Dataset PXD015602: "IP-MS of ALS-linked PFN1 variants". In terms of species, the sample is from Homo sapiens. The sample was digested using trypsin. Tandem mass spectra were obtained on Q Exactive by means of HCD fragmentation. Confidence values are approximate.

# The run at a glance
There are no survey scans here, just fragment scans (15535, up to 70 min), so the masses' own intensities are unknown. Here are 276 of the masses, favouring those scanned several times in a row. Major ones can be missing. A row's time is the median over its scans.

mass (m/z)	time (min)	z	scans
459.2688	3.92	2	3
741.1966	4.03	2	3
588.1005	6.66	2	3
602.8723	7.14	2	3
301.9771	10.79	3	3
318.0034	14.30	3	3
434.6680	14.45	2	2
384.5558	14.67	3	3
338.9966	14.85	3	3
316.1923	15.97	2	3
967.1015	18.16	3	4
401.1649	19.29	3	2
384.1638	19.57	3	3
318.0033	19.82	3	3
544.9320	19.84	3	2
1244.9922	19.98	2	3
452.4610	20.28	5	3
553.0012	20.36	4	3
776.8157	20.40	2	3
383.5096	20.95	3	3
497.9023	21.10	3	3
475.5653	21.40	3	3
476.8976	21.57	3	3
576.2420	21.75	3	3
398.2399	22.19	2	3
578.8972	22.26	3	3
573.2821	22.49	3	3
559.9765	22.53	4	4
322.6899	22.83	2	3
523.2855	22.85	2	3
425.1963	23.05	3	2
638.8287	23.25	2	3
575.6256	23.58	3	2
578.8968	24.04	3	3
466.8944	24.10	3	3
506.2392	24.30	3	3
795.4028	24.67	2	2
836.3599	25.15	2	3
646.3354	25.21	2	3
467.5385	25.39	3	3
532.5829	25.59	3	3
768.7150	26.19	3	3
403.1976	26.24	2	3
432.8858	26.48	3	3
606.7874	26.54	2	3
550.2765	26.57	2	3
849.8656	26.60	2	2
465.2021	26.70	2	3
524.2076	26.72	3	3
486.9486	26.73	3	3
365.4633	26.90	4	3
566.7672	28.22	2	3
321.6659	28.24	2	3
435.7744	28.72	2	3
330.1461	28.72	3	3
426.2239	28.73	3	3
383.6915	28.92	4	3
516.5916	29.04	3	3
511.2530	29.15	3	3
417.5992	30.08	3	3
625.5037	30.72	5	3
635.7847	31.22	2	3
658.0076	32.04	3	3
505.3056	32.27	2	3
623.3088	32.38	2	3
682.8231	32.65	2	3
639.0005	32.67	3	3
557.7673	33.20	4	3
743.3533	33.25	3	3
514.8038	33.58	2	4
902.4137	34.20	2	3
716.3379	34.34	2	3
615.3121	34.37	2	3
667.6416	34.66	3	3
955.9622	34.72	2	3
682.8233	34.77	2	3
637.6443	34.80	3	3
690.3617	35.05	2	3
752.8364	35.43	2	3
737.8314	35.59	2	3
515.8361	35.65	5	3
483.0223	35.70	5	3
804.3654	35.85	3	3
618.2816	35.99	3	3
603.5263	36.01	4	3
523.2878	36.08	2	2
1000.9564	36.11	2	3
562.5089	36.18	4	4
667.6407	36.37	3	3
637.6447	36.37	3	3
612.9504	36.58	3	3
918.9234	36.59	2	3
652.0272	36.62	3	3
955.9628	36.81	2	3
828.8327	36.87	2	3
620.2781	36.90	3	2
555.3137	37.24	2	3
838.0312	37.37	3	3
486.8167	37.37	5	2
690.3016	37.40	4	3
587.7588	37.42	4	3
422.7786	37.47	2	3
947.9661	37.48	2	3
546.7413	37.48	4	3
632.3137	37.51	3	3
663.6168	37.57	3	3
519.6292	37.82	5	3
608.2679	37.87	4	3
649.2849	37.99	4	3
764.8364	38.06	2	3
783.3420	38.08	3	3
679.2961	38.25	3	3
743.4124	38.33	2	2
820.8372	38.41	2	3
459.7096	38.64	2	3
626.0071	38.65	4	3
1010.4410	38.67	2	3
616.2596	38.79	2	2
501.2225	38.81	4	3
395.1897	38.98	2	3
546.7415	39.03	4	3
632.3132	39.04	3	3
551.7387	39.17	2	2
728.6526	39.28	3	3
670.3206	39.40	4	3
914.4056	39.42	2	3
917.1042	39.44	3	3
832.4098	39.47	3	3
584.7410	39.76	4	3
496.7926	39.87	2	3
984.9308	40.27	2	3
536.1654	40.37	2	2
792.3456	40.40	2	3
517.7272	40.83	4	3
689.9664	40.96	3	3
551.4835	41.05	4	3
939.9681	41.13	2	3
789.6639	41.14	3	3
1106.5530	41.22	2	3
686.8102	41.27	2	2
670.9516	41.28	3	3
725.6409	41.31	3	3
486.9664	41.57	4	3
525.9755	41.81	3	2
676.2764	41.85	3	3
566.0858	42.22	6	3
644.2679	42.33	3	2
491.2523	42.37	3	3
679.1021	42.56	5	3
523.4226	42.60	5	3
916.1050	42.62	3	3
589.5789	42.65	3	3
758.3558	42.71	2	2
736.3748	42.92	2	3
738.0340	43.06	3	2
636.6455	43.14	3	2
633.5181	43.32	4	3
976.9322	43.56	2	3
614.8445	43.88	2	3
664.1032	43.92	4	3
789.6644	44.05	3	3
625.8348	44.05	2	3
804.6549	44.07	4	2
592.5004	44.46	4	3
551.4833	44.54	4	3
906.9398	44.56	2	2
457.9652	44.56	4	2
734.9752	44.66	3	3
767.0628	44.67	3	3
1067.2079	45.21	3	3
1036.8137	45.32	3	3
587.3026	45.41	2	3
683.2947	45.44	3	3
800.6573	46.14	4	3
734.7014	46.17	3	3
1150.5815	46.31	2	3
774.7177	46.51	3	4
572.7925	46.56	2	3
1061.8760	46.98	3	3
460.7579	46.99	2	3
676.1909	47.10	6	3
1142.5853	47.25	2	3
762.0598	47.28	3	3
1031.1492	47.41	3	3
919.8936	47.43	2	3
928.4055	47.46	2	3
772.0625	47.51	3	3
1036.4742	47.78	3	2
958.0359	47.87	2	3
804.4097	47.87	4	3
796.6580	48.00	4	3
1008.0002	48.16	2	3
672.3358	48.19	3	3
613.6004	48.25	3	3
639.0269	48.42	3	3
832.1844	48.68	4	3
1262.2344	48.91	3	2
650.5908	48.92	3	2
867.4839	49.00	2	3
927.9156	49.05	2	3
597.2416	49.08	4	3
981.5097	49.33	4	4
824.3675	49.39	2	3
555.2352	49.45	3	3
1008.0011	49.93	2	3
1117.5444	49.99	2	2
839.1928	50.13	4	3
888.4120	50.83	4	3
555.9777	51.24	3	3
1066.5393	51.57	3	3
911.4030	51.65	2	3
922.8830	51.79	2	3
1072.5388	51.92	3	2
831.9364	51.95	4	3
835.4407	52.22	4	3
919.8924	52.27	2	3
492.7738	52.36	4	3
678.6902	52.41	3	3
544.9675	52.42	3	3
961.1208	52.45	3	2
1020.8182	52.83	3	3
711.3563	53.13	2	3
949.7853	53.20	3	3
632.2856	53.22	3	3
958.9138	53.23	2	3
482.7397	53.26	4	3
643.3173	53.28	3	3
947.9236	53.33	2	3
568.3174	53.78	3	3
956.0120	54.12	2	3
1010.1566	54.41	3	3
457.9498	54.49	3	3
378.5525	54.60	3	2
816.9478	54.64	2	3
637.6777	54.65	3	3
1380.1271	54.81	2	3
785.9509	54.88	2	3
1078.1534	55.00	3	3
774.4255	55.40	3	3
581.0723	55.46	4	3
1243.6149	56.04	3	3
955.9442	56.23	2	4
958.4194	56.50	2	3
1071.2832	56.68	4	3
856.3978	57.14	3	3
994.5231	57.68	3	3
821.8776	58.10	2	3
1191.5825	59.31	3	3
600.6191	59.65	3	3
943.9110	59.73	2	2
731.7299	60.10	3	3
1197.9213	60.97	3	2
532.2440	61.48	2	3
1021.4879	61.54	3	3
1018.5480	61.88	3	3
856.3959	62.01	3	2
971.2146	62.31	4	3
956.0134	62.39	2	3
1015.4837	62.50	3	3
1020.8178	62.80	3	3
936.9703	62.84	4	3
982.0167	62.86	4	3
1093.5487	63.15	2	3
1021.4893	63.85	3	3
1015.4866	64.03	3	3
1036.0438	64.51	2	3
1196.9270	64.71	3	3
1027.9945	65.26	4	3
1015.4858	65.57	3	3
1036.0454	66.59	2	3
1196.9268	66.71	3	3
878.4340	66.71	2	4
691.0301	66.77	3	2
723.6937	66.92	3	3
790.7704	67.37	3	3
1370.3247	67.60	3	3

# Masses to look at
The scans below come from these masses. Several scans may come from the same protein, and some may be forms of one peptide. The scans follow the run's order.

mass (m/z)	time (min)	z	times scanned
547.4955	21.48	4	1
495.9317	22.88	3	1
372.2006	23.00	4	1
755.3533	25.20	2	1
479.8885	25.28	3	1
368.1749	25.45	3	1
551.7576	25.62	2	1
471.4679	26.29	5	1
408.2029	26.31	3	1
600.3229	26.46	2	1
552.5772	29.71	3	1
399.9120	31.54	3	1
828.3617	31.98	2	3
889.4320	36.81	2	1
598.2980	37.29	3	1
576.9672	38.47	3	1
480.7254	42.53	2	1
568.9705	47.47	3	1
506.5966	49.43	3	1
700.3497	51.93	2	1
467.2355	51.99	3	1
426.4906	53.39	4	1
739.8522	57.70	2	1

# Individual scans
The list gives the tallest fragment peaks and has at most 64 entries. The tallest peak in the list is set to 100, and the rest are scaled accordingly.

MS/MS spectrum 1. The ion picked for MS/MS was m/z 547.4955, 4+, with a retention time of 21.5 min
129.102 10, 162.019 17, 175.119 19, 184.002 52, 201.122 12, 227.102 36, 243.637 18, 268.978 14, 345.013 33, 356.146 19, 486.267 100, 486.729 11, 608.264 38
Sequence: GKDKDGDGEGAGGAPEEMPVDR
Assignment confidence: toss-up, 60%
Competing matches: none
Source protein: Retinoic acid receptor RXR-beta (RXRB, P28702), if the peptide is right
Fragment ions:
- y1, 175.119
- int(PE), 227.102
- y4^2+, 243.637
- int(PEE), 356.146
- y4, 486.267
- y8^2+, 486.729
- b14^2+, 608.264

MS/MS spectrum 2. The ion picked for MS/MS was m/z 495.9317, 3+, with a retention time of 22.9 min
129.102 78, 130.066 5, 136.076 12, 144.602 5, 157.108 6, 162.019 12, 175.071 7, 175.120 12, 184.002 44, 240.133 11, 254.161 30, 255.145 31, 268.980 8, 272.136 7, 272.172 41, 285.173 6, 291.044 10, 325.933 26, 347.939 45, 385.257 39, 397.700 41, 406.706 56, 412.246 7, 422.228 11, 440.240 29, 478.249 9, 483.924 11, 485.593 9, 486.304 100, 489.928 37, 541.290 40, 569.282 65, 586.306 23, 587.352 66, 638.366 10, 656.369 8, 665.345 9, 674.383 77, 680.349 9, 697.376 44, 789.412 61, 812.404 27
Sequence: RPWEKN[+0.9840]STTLPR
Assignment confidence: near certain, 99%
Competing matches: none
Source protein: Vasodilator-stimulated phosphoprotein (VASP, P50552)
Fragment ions:
- y1-H2O, 157.108
- y1, 175.120
- b2, 254.161
- y2-NH3, 255.145
- y2, 272.172
- y5-H2O^2+, 285.173
- y3, 385.257
- b6-H2O^2+, 397.700
- b6^2+, 406.706
- a3, 412.246
- b3-H2O, 422.228
- b3, 440.240
- y4, 486.304
- parent-H2O^3+, 489.928
- a4, 541.290
- b4, 569.282
- y5, 587.352
- y6-H2O, 656.369
- y11^2+, 665.345
- y6, 674.383
- b5-NH3, 680.349
- b5, 697.376
- y7, 789.412
- b6, 812.404

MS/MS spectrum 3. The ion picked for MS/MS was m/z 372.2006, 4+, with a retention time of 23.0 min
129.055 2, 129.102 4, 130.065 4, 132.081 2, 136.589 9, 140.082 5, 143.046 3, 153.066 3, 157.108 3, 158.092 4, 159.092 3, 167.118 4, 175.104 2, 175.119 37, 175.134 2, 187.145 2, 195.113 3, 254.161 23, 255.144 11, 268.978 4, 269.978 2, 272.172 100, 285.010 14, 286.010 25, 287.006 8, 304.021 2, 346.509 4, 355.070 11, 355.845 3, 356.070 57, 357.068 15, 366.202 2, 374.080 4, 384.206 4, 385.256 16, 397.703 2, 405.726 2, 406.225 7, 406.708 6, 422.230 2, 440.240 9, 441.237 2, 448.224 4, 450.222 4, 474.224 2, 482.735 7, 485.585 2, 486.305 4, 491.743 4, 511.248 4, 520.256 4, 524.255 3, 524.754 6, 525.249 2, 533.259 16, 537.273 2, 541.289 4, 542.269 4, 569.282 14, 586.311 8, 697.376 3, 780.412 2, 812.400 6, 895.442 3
The same neutral mass as scan 2, at another charge and at about the same time. Shared peaks include that scan's b4, b5, b6, b6^2+, y1, y2, y3 and y4.
Sequence: RPWEKN[+0.9840]STTLPR
Assignment confidence: near certain, 99%
Competing matches: none
Source protein: Vasodilator-stimulated phosphoprotein (VASP, P50552)
Fragment ions:
- y2^2+, 136.589
- y1-H2O, 157.108
- y1-NH3, 158.092
- immonium W, 159.092
- y1, 175.119
- b2, 254.161
- y2-NH3, 255.144
- y2, 272.172
- y3, 385.256
- b6-H2O^2+, 397.703
- b6^2+, 406.708
- b3-H2O, 422.230
- b3, 440.240
- b7^2+, 450.222
- y4, 486.305
- b8-H2O^2+, 491.743
- a4, 541.289
- b9-H2O^2+, 542.269
- b4, 569.282
- b5, 697.376
- b6, 812.400

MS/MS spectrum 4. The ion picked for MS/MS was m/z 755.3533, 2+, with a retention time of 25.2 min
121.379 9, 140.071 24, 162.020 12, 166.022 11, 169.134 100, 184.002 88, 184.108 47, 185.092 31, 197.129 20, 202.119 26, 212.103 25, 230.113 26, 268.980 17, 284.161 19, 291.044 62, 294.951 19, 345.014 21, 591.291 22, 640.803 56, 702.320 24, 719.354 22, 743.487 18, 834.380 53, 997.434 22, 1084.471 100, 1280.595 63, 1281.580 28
Sequence: QTPVSYDQGANMAK
Assignment confidence: very likely, 90%
Competing matches: none
Source protein: Rho-related GTP-binding protein RhoE (RND3, P61587)
Fragment ions:
- int(PV-CO), 169.134
- int(PV), 197.129
- a2, 202.119
- b2-H2O, 212.103
- b2, 230.113
- int(PVS), 284.161
- y6, 591.291
- y12^2+, 640.803
- y7-NH3, 702.320
- y7, 719.354
- y8, 834.380
- y9, 997.434
- y10, 1084.471
- y12, 1280.595

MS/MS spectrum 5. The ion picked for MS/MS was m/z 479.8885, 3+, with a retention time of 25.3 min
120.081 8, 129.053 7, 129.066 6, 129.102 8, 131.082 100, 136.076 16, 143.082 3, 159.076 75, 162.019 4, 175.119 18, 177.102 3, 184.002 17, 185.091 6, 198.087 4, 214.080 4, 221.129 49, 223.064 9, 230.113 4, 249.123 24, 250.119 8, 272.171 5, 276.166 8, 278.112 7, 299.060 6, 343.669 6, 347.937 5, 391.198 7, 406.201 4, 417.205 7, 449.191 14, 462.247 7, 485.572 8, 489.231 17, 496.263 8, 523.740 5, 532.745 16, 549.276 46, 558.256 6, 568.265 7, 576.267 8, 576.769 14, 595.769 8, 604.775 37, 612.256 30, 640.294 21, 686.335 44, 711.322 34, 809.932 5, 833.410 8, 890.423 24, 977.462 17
Sequence: SAAGSSSGFHSWTR
Assignment confidence: near certain, 99%
Competing matches: none
Source protein: Neurofilament heavy polypeptide (NEFH, P12036)
Fragment ions:
- immonium F, 120.081
- int(AG), 129.066
- a2, 131.082
- int(AA), 143.082
- b2, 159.076
- y1, 175.119
- b3, 230.113
- y2, 276.166
- y5^2+, 343.669
- y6^2+, 417.205
- y3, 462.247
- y8^2+, 489.231
- y9-H2O^2+, 523.740
- y9^2+, 532.745
- y4, 549.276
- y10^2+, 576.267
- y11-H2O^2+, 595.769
- y11^2+, 604.775
- y12^2+, 640.294
- y5, 686.335
- y6, 833.410
- y7, 890.423
- y8, 977.462

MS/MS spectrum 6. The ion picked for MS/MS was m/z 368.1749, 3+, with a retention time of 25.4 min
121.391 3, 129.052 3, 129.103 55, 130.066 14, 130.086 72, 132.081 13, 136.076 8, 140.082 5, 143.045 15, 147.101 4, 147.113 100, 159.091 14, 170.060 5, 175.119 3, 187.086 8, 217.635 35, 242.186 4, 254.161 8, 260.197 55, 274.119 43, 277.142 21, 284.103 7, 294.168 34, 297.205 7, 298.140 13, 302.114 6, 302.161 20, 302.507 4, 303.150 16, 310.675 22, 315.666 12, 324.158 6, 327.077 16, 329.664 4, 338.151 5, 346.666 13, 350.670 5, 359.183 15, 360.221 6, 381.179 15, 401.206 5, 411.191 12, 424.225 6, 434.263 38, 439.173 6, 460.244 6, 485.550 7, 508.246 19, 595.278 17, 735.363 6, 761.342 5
Sequence: DWHRPC[+47.9847]LK
Assignment confidence: very likely, 90%
Competing matches: none
Source protein: Cysteine-rich protein 1 (CRIP1, P50238)
Fragment ions:
- y1-H2O, 129.103
- y1-NH3, 130.086
- y1, 147.113
- immonium W, 159.091
- y2-H2O, 242.186
- int(RP), 254.161
- y2, 260.197
- a2, 274.119
- b2-H2O, 284.103
- int(HR), 294.168
- b4^2+, 298.140
- b2, 302.114
- b5-NH3^2+, 338.151
- b5^2+, 346.666
- y6^2+, 401.206
- y3, 411.191
- b3, 439.173
- y4, 508.246
- b4, 595.278

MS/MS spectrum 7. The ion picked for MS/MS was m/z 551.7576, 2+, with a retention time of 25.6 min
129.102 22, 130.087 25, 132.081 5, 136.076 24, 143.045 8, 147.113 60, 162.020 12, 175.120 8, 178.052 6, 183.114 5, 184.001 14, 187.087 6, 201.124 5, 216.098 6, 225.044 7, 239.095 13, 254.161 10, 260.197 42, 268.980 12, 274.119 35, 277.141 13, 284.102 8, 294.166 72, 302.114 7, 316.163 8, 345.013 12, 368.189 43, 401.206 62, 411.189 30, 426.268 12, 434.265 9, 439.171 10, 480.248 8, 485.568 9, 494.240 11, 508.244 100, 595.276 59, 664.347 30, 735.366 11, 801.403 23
Same neutral mass as scan 6, at another charge and at about the same time. The peaks in common include that scan's b2, b3, b4, y1, y2, y3, y4 and y6^2+.
Sequence: DWHRPC[+47.9847]LK
Assignment confidence: very likely, 90%
Competing matches: none
Source protein: Cysteine-rich protein 1 (CRIP1, P50238)
Fragment ions:
- y1-H2O, 129.102
- y1-NH3, 130.087
- y1, 147.113
- int(RP), 254.161
- y2, 260.197
- a2, 274.119
- b2-H2O, 284.102
- int(HR), 294.166
- b2, 302.114
- y6^2+, 401.206
- y3, 411.189
- b3, 439.171
- int(WHR), 480.248
- y7^2+, 494.240
- y4, 508.244
- b4, 595.276
- y5, 664.347
- y6, 801.403

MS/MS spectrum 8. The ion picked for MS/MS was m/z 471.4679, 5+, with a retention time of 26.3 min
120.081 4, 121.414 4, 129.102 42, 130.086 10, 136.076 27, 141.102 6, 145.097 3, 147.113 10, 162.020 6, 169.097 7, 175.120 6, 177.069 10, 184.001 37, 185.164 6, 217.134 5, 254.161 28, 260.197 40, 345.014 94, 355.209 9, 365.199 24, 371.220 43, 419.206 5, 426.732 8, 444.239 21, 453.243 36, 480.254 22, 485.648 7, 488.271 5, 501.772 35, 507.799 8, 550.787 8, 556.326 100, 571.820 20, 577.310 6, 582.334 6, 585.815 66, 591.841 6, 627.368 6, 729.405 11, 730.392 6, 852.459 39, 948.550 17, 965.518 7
Sequence: RPPEPEKAPPAAPTRPSALELK at M+1
Assignment confidence: near certain, 99%
Competing matches: none
Source protein: Formin-like protein 1 (FMNL1, O95466)
Fragment ions:
- y1-H2O, 129.102
- y1-NH3, 130.086
- int(AP-CO), 141.102
- y1, 147.113
- int(AP), 169.097
- b2, 254.161
- y2, 260.197
- int(PTR), 355.209
- y10^3+, 371.220
- b8-H2O^2+, 444.239
- b8^2+, 453.243
- b4, 480.254
- b9^2+, 501.772
- y9^2+, 507.799
- y10^2+, 556.326
- b5, 577.310
- b11^2+, 585.815
- y11^2+, 591.841
- y12^2+, 627.368

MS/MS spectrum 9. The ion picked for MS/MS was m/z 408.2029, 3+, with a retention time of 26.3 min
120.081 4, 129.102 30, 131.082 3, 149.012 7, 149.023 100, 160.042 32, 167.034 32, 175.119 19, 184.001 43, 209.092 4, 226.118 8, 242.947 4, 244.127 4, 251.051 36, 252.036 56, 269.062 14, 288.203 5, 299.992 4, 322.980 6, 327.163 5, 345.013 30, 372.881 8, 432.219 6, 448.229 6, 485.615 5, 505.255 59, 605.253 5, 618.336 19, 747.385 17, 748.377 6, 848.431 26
Sequence: MDKTELGC[+57.0215]LR
Assignment confidence: near certain, 99%
Competing matches: none
Source protein: Retinoic acid receptor RXR-beta (RXRB, P28702) (or a close relative)
Fragment ions:
- y1, 175.119
- y2, 288.203
- y3, 448.229
- y4, 505.255
- b5, 605.253
- y5, 618.336
- y6, 747.385
- y7, 848.431

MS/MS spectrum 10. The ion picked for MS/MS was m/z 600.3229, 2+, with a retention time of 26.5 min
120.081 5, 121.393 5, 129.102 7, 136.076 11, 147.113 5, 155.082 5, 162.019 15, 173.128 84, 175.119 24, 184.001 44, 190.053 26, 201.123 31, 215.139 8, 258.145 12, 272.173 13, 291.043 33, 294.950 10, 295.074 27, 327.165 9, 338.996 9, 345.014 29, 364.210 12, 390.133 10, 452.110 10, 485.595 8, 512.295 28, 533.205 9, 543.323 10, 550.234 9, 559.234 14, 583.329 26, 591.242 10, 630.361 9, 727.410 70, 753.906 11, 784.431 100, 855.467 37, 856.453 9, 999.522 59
Sequence: SLGSAGPSGTLPR
Assignment confidence: near certain, 99%
Competing matches: none
Source protein: RelA-associated inhibitor (PPP1R13L, Q8WUF5)
Fragment ions:
- int(GP), 155.082
- a2, 173.128
- y1, 175.119
- b2, 201.123
- int(TL), 215.139
- b3, 258.145
- y2, 272.173
- b4-H2O, 327.165
- y7^2+, 364.210
- y5, 543.323
- y6, 630.361
- y7, 727.410
- y8, 784.431
- y9, 855.467
- y11, 999.522

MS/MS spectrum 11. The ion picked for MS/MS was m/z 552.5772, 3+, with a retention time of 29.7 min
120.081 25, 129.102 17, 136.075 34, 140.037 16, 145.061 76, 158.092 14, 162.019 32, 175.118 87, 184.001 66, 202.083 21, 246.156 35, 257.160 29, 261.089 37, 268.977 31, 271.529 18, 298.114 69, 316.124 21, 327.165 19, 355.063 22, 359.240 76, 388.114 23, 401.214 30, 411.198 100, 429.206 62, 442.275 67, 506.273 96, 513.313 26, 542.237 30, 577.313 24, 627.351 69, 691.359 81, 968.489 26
Sequence: SGGGGLMEEM[+15.9949]NAM[+15.9949]LAR
Assignment confidence: very likely, 95%
Competing matches: SGGGGLM[+15.9949]EEMNAM[+15.9949]LAR - long shot, 5%
The doubt is over which residue is modified.
Source protein: Vasodilator-stimulated phosphoprotein (VASP, P50552)
Fragment ions under the best match:
- b2, 145.061
- y1-NH3, 158.092
- y1, 175.118
- b3, 202.083
- y2, 246.156
- int(ME), 261.089
- b5-H2O, 298.114
- b5, 316.124
- y3, 359.240
- a6, 401.214
- b6-H2O, 411.198
- b6, 429.206
- y4-CH4SO, 442.275
- y4, 506.273
- y5-CH4SO, 513.313
- b7-H2O, 542.237
- y5, 577.313
- y6, 691.359

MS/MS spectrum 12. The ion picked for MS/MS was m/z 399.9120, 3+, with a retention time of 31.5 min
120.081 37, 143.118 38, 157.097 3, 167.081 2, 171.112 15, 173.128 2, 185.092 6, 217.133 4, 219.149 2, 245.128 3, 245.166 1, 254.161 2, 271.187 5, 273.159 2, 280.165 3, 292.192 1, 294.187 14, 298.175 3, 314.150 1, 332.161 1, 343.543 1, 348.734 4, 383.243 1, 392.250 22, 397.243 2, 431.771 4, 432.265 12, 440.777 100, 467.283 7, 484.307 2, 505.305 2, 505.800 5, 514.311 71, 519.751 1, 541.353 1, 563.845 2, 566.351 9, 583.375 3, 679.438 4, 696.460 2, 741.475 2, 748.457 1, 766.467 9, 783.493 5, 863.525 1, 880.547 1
Sequence: GLFPRVKPQR
Assignment confidence: toss-up, 60%
Competing matches: none
Source protein: RelA-associated inhibitor (PPP1R13L, Q8WUF5), if the peptide is right
Fragment ions:
- immonium F, 120.081
- a2, 143.118
- b2, 171.112
- int(FP-CO), 217.133
- int(FP), 245.128
- int(PR), 254.161
- y7^3+, 294.187
- y6^2+, 392.250
- y7-NH3^2+, 432.265
- y7^2+, 440.777
- y8-NH3^2+, 505.800
- y8^2+, 514.311
- y6-NH3, 766.467
- y6, 783.493
- y7-NH3, 863.525
- y7, 880.547

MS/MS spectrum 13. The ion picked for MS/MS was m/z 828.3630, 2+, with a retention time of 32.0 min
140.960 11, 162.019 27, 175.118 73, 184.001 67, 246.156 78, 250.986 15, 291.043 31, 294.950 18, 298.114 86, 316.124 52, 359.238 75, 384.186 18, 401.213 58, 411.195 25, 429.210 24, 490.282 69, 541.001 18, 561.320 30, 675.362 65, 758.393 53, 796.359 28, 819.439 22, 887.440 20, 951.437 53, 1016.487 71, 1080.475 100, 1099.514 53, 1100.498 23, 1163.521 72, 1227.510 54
Same neutral mass as scan 11, in a different charge state, but 2 min later. A modification may sit on another residue here, which would move the fragments between the two sites. The peaks in common include scan 11's b5, b6, y1, y2 and y3.
Sequence: SGGGGLM[+15.9949]EEM[+15.9949]NAMLAR
Assignment confidence: near certain, 99%
Competing matches: none
Source protein: Vasodilator-stimulated phosphoprotein (VASP, P50552)
Fragment ions:
- y1, 175.118
- y2, 246.156
- b5-H2O, 298.114
- b5, 316.124
- y3, 359.238
- a6, 401.213
- b6-H2O, 411.195
- b6, 429.210
- y4, 490.282
- y5, 561.320
- y6, 675.362
- y7-CH4SO, 758.393
- parent-CH4SO^2+, 796.359
- y8-CH4SO, 887.440
- y8, 951.437
- y9-CH4SO, 1016.487
- y9, 1080.475
- y10-CH4SO, 1163.521
- y10, 1227.510

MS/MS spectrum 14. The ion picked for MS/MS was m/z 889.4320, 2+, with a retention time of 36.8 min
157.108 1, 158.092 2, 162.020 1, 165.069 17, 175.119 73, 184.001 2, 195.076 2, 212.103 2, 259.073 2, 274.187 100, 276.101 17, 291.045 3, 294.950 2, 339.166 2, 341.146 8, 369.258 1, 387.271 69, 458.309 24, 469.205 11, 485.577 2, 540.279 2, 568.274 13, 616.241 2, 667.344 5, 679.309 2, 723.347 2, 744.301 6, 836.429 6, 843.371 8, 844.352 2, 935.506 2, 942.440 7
Sequence: M[+15.9949]QPDQQVVINC[+47.9847]AIVR
Assignment confidence: very likely, 85%
Competing matches: none
Source protein: Vasodilator-stimulated phosphoprotein (VASP, P50552)
Fragment ions:
- y1-H2O, 157.108
- y1-NH3, 158.092
- y1, 175.119
- b2-CH4SO, 212.103
- b2-NH3, 259.073
- y2, 274.187
- b2, 276.101
- int(QPD), 341.146
- y3, 387.271
- y4, 458.309
- int(QPDQ), 469.205
- int(PDQQV), 568.274
- b5, 616.241
- int(PDQQVV), 667.344
- y6, 723.347
- b6, 744.301
- y7, 836.429
- b7, 843.371
- y8, 935.506
- b8, 942.440

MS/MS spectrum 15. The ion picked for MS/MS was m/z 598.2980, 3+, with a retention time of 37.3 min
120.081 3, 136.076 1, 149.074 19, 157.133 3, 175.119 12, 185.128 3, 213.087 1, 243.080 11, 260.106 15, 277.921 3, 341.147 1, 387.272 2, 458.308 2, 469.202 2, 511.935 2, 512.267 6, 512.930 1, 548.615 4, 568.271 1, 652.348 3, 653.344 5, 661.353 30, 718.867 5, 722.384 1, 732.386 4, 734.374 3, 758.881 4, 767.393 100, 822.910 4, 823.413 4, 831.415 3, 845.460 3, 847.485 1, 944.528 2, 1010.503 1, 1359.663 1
Relative to scan 14, the neutral mass is about 15.02 Da heavier. Recurring here: scan 14's y1, y3 and y4.
Sequence: MQPDQQVVINC[+57.0215]AIVR plus a sodium ion in place of a proton (+21.982 Da), site not determined
Assignment confidence: very likely, 90%
Competing matches: none
Source protein: Vasodilator-stimulated phosphoprotein (VASP, P50552)
Fragment ions:
- int(AI-CO), 157.133
- y1, 175.119
- int(AI), 185.128
- b2-NH3, 243.080
- b2, 260.106
- y3, 387.272
- y4, 458.308
- y13^3+, 511.935
- y12^2+, 718.867
- y6, 732.386
- y13-NH3^2+, 758.881
- y13^2+, 767.393
- y14-NH3^2+, 822.910
- y14-NH3^2+ 13C, 823.413
- y14^2+, 831.415
- y7, 845.460
- y8, 944.528

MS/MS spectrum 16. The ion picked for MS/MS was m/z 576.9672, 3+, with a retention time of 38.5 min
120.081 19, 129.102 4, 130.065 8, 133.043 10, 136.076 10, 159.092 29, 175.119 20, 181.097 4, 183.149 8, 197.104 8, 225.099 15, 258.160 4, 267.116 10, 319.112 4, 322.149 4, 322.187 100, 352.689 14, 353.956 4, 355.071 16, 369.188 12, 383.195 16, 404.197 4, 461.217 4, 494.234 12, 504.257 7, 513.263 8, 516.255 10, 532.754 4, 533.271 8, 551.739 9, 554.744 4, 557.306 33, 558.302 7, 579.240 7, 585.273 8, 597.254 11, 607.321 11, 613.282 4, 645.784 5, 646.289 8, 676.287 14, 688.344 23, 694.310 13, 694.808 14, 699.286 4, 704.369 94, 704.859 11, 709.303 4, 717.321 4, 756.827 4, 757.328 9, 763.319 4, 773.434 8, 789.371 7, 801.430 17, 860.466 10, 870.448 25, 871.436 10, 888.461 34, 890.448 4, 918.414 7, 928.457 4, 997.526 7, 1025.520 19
Sequence: RLTADMISHPLGDFR
Assignment confidence: near certain, 99%
Competing matches: none
Source protein: Cdc42 effector protein 1 (CDC42EP1, Q00587)
Fragment ions:
- immonium F, 120.081
- y1, 175.119
- int(SH-CO), 197.104
- int(SH), 225.099
- int(SHP), 322.149
- y2, 322.187
- y6^2+, 352.689
- int(PLGD), 383.195
- y4, 494.234
- b9-H2O^2+, 504.257
- b9^2+, 513.263
- b5, 557.306
- y5, 607.321
- b6, 688.344
- y6, 704.369
- a7, 773.434
- b7, 801.430
- a8, 860.466
- b8-H2O, 870.448
- b8-NH3, 871.436
- b8, 888.461
- y8, 928.457
- a9, 997.526
- b9, 1025.520

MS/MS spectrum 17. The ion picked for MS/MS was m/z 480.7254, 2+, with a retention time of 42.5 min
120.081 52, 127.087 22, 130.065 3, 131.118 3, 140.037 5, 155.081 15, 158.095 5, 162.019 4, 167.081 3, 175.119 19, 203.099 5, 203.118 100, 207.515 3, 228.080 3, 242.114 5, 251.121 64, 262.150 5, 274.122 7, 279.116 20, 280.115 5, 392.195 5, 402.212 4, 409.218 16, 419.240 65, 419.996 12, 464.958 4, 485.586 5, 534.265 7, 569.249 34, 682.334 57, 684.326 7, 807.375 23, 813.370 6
Sequence: FMLC[+57.0215]FSR
Assignment confidence: near certain, 99%
Competing matches: none
Source protein: Formin-like protein 1 (FMNL1, O95466)
Fragment ions:
- immonium F, 120.081
- y1, 175.119
- a2, 251.121
- y2, 262.150
- int(LC[+57.0215]), 274.122
- b2, 279.116
- b3, 392.195
- y3, 409.218
- y4, 569.249
- y5, 682.334
- y6, 813.370

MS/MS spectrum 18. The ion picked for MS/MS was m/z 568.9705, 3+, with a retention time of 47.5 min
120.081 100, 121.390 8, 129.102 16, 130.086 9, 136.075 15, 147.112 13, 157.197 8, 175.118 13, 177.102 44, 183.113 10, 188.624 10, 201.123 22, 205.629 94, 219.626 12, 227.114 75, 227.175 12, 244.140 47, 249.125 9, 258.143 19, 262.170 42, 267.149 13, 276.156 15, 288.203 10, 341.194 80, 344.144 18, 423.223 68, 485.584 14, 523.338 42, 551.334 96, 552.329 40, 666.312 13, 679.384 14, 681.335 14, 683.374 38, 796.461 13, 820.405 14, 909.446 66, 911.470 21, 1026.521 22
Sequence: SRPPLQDDLLFFEK
Assignment confidence: near certain, 99%
Competing matches: none
Source protein: Mitochondrial fission regulator 1 (MTFR1, Q15390)
Fragment ions:
- immonium F, 120.081
- y1-H2O, 129.102
- y1-NH3, 130.086
- y1, 147.112
- b4^2+, 219.626
- b2-NH3, 227.114
- int(LL), 227.175
- b2, 244.140
- y2-H2O, 258.143
- y2, 276.156
- b3, 341.194
- int(DDL), 344.144
- y3, 423.223
- a5, 523.338
- b5, 551.334
- int(PPLQDD), 666.312
- b6, 679.384
- y5, 683.374
- y6, 796.461
- b8, 909.446
- y7, 911.470
- y8, 1026.521

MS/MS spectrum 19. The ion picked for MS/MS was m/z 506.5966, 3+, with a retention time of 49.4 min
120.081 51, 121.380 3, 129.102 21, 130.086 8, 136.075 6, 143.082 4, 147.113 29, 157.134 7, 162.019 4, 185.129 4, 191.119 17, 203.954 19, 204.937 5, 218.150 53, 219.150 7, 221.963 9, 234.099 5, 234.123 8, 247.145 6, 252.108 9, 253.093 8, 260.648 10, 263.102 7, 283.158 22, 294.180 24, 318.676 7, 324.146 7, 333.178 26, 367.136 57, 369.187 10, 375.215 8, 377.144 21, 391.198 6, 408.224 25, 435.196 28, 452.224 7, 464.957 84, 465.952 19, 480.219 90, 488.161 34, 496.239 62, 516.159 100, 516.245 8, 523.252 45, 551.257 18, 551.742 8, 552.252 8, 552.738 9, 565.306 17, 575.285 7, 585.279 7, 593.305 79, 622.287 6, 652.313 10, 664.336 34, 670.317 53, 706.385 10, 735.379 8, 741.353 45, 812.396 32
Sequence: GGHDIILAAFDNFK
Assignment confidence: near certain, 99%
Competing matches: none
Source protein: Formin-like protein 1 (FMNL1, O95466)
Fragment ions:
- immonium F, 120.081
- y1-H2O, 129.102
- y1-NH3, 130.086
- int(AA), 143.082
- y1, 147.113
- int(LA-CO), 157.134
- int(LA), 185.129
- b3-H2O, 234.099
- b3, 252.108
- int(HD), 253.093
- int(FD), 263.102
- y2, 294.180
- b4, 367.136
- int(FDN), 377.144
- y3-NH3, 391.198
- y3, 408.224
- a5, 452.224
- b5, 480.219
- y4, 523.252
- a6, 565.306
- b6-H2O, 575.285
- b6, 593.305
- y5-H2O, 652.313
- y5, 670.317
- b7, 706.385
- y6, 741.353
- y7, 812.396

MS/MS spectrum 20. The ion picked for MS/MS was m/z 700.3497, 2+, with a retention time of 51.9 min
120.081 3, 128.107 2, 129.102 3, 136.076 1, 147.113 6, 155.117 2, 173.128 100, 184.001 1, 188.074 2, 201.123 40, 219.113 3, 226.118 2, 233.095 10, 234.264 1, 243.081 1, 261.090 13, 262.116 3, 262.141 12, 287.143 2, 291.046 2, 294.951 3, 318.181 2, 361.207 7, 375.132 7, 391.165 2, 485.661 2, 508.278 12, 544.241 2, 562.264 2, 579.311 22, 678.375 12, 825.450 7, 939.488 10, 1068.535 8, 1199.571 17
Sequence: TVMENFVAFVDK
Assignment confidence: near certain, 99%
Competing matches: none
Source protein: Albumin (ALB, P02769, Bos taurus), a common contaminant
Fragment ions:
- immonium F, 120.081
- y1-H2O, 129.102
- y1, 147.113
- a2, 173.128
- b2, 201.123
- int(AF), 219.113
- int(ME-CO), 233.095
- int(ME-H2O), 243.081
- int(ME), 261.090
- int(NF), 262.116
- y2, 262.141
- int(FVA), 318.181
- y3, 361.207
- int(MEN), 375.132
- y4, 508.278
- y5, 579.311
- y6, 678.375
- y7, 825.450
- y8, 939.488
- y9, 1068.535
- y10, 1199.571

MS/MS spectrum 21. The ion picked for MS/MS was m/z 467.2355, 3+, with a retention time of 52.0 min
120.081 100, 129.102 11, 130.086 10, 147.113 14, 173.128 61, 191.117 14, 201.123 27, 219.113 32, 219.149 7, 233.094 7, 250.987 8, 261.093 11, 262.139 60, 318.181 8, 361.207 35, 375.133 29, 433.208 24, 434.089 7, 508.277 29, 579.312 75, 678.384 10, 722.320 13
The same neutral mass as scan 20, at another charge and at about the same time. The peaks in common include scan 20's b2, y1, y2, y3, y4, y5 and y6.
Sequence: TVMENFVAFVDK
Assignment confidence: near certain, 99%
Competing matches: none
Source protein: Albumin (ALB, P02769, Bos taurus), a common contaminant
Fragment ions:
- immonium F, 120.081
- y1-H2O, 129.102
- y1-NH3, 130.086
- y1, 147.113
- a2, 173.128
- int(AF-CO), 191.117
- b2, 201.123
- int(AF), 219.113
- y2, 262.139
- int(FVA), 318.181
- y3, 361.207
- int(MEN), 375.133
- int(AFVD), 433.208
- y4, 508.277
- y5, 579.312
- y6, 678.384
- b6, 722.320

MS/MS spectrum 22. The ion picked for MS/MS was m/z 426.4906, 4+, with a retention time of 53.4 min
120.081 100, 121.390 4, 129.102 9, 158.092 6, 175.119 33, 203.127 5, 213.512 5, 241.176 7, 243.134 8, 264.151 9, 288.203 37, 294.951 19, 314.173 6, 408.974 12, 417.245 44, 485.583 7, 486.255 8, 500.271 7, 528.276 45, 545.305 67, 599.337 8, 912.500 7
Sequence: VKEEIIEAFVQELR
Assignment confidence: near certain, 99%
Competing matches: none
Source protein: Vasodilator-stimulated phosphoprotein (VASP, P50552)
Fragment ions:
- immonium F, 120.081
- y1-NH3, 158.092
- y1, 175.119
- int(EI), 243.134
- y4-H2O^2+, 264.151
- y2, 288.203
- y5-NH3^2+, 314.173
- y3, 417.245
- b4, 486.255
- int(KEEI), 500.271
- y4-NH3, 528.276
- y4, 545.305
- b5, 599.337
- b8, 912.500

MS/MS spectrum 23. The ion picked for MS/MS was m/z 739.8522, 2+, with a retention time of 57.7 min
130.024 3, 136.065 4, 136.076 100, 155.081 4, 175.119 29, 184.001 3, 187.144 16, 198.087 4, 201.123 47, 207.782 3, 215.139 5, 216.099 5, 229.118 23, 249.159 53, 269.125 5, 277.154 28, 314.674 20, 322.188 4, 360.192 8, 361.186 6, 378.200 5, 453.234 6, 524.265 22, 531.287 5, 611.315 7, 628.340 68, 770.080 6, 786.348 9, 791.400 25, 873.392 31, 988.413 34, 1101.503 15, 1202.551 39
Sequence: unknown

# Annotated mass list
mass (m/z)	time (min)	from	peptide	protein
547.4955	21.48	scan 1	GKDKDGDGEGAGGAPEEMPVDR (uncertain)	RXRB, if the peptide is right
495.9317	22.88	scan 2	RPWEKN[+0.9840]STTLPR	VASP
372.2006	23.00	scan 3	RPWEKN[+0.9840]STTLPR	VASP
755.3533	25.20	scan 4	QTPVSYDQGANMAK	RND3
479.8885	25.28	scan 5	SAAGSSSGFHSWTR	NEFH
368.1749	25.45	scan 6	DWHRPC[+47.9847]LK	CRIP1
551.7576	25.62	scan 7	DWHRPC[+47.9847]LK	CRIP1
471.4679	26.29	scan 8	RPPEPEKAPPAAPTRPSALELK at M+1	FMNL1
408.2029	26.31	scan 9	MDKTELGC[+57.0215]LR	RXRB (or a close relative)
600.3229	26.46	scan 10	SLGSAGPSGTLPR	PPP1R13L
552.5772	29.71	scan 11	SGGGGLMEEM[+15.9949]NAM[+15.9949]LAR (site uncertain)	VASP
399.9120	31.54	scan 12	GLFPRVKPQR (uncertain)	PPP1R13L, if the peptide is right
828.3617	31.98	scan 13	SGGGGLM[+15.9949]EEM[+15.9949]NAMLAR	VASP
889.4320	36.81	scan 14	M[+15.9949]QPDQQVVINC[+47.9847]AIVR	VASP
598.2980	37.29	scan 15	MQPDQQVVINC[+57.0215]AIVR with a sodium ion in place of a proton (+21.982 Da); the site is not settled	VASP
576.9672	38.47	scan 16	RLTADMISHPLGDFR	CDC42EP1
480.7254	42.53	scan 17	FMLC[+57.0215]FSR	FMNL1
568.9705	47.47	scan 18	SRPPLQDDLLFFEK	MTFR1
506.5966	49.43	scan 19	GGHDIILAAFDNFK	FMNL1
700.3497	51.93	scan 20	TVMENFVAFVDK	ALB of Bos taurus, a contaminant
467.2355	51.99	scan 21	TVMENFVAFVDK	ALB of Bos taurus, a contaminant
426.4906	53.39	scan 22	VKEEIIEAFVQELR	VASP
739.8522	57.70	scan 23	not assigned	-

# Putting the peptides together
- Scans 2, 3, 11, 13, 14, 15 and 22: 4 peptides of Vasodilator-stimulated phosphoprotein (VASP, P50552). These scans cover residues 54-68, 258-273, 308-319 and 362-375 of its 380 residues.
- Scans 8, 17 and 19: 3 peptides of Formin-like protein 1 (FMNL1, O95466). These scans cover residues 284-297, 458-479 and 784-790 of its 1100 residues.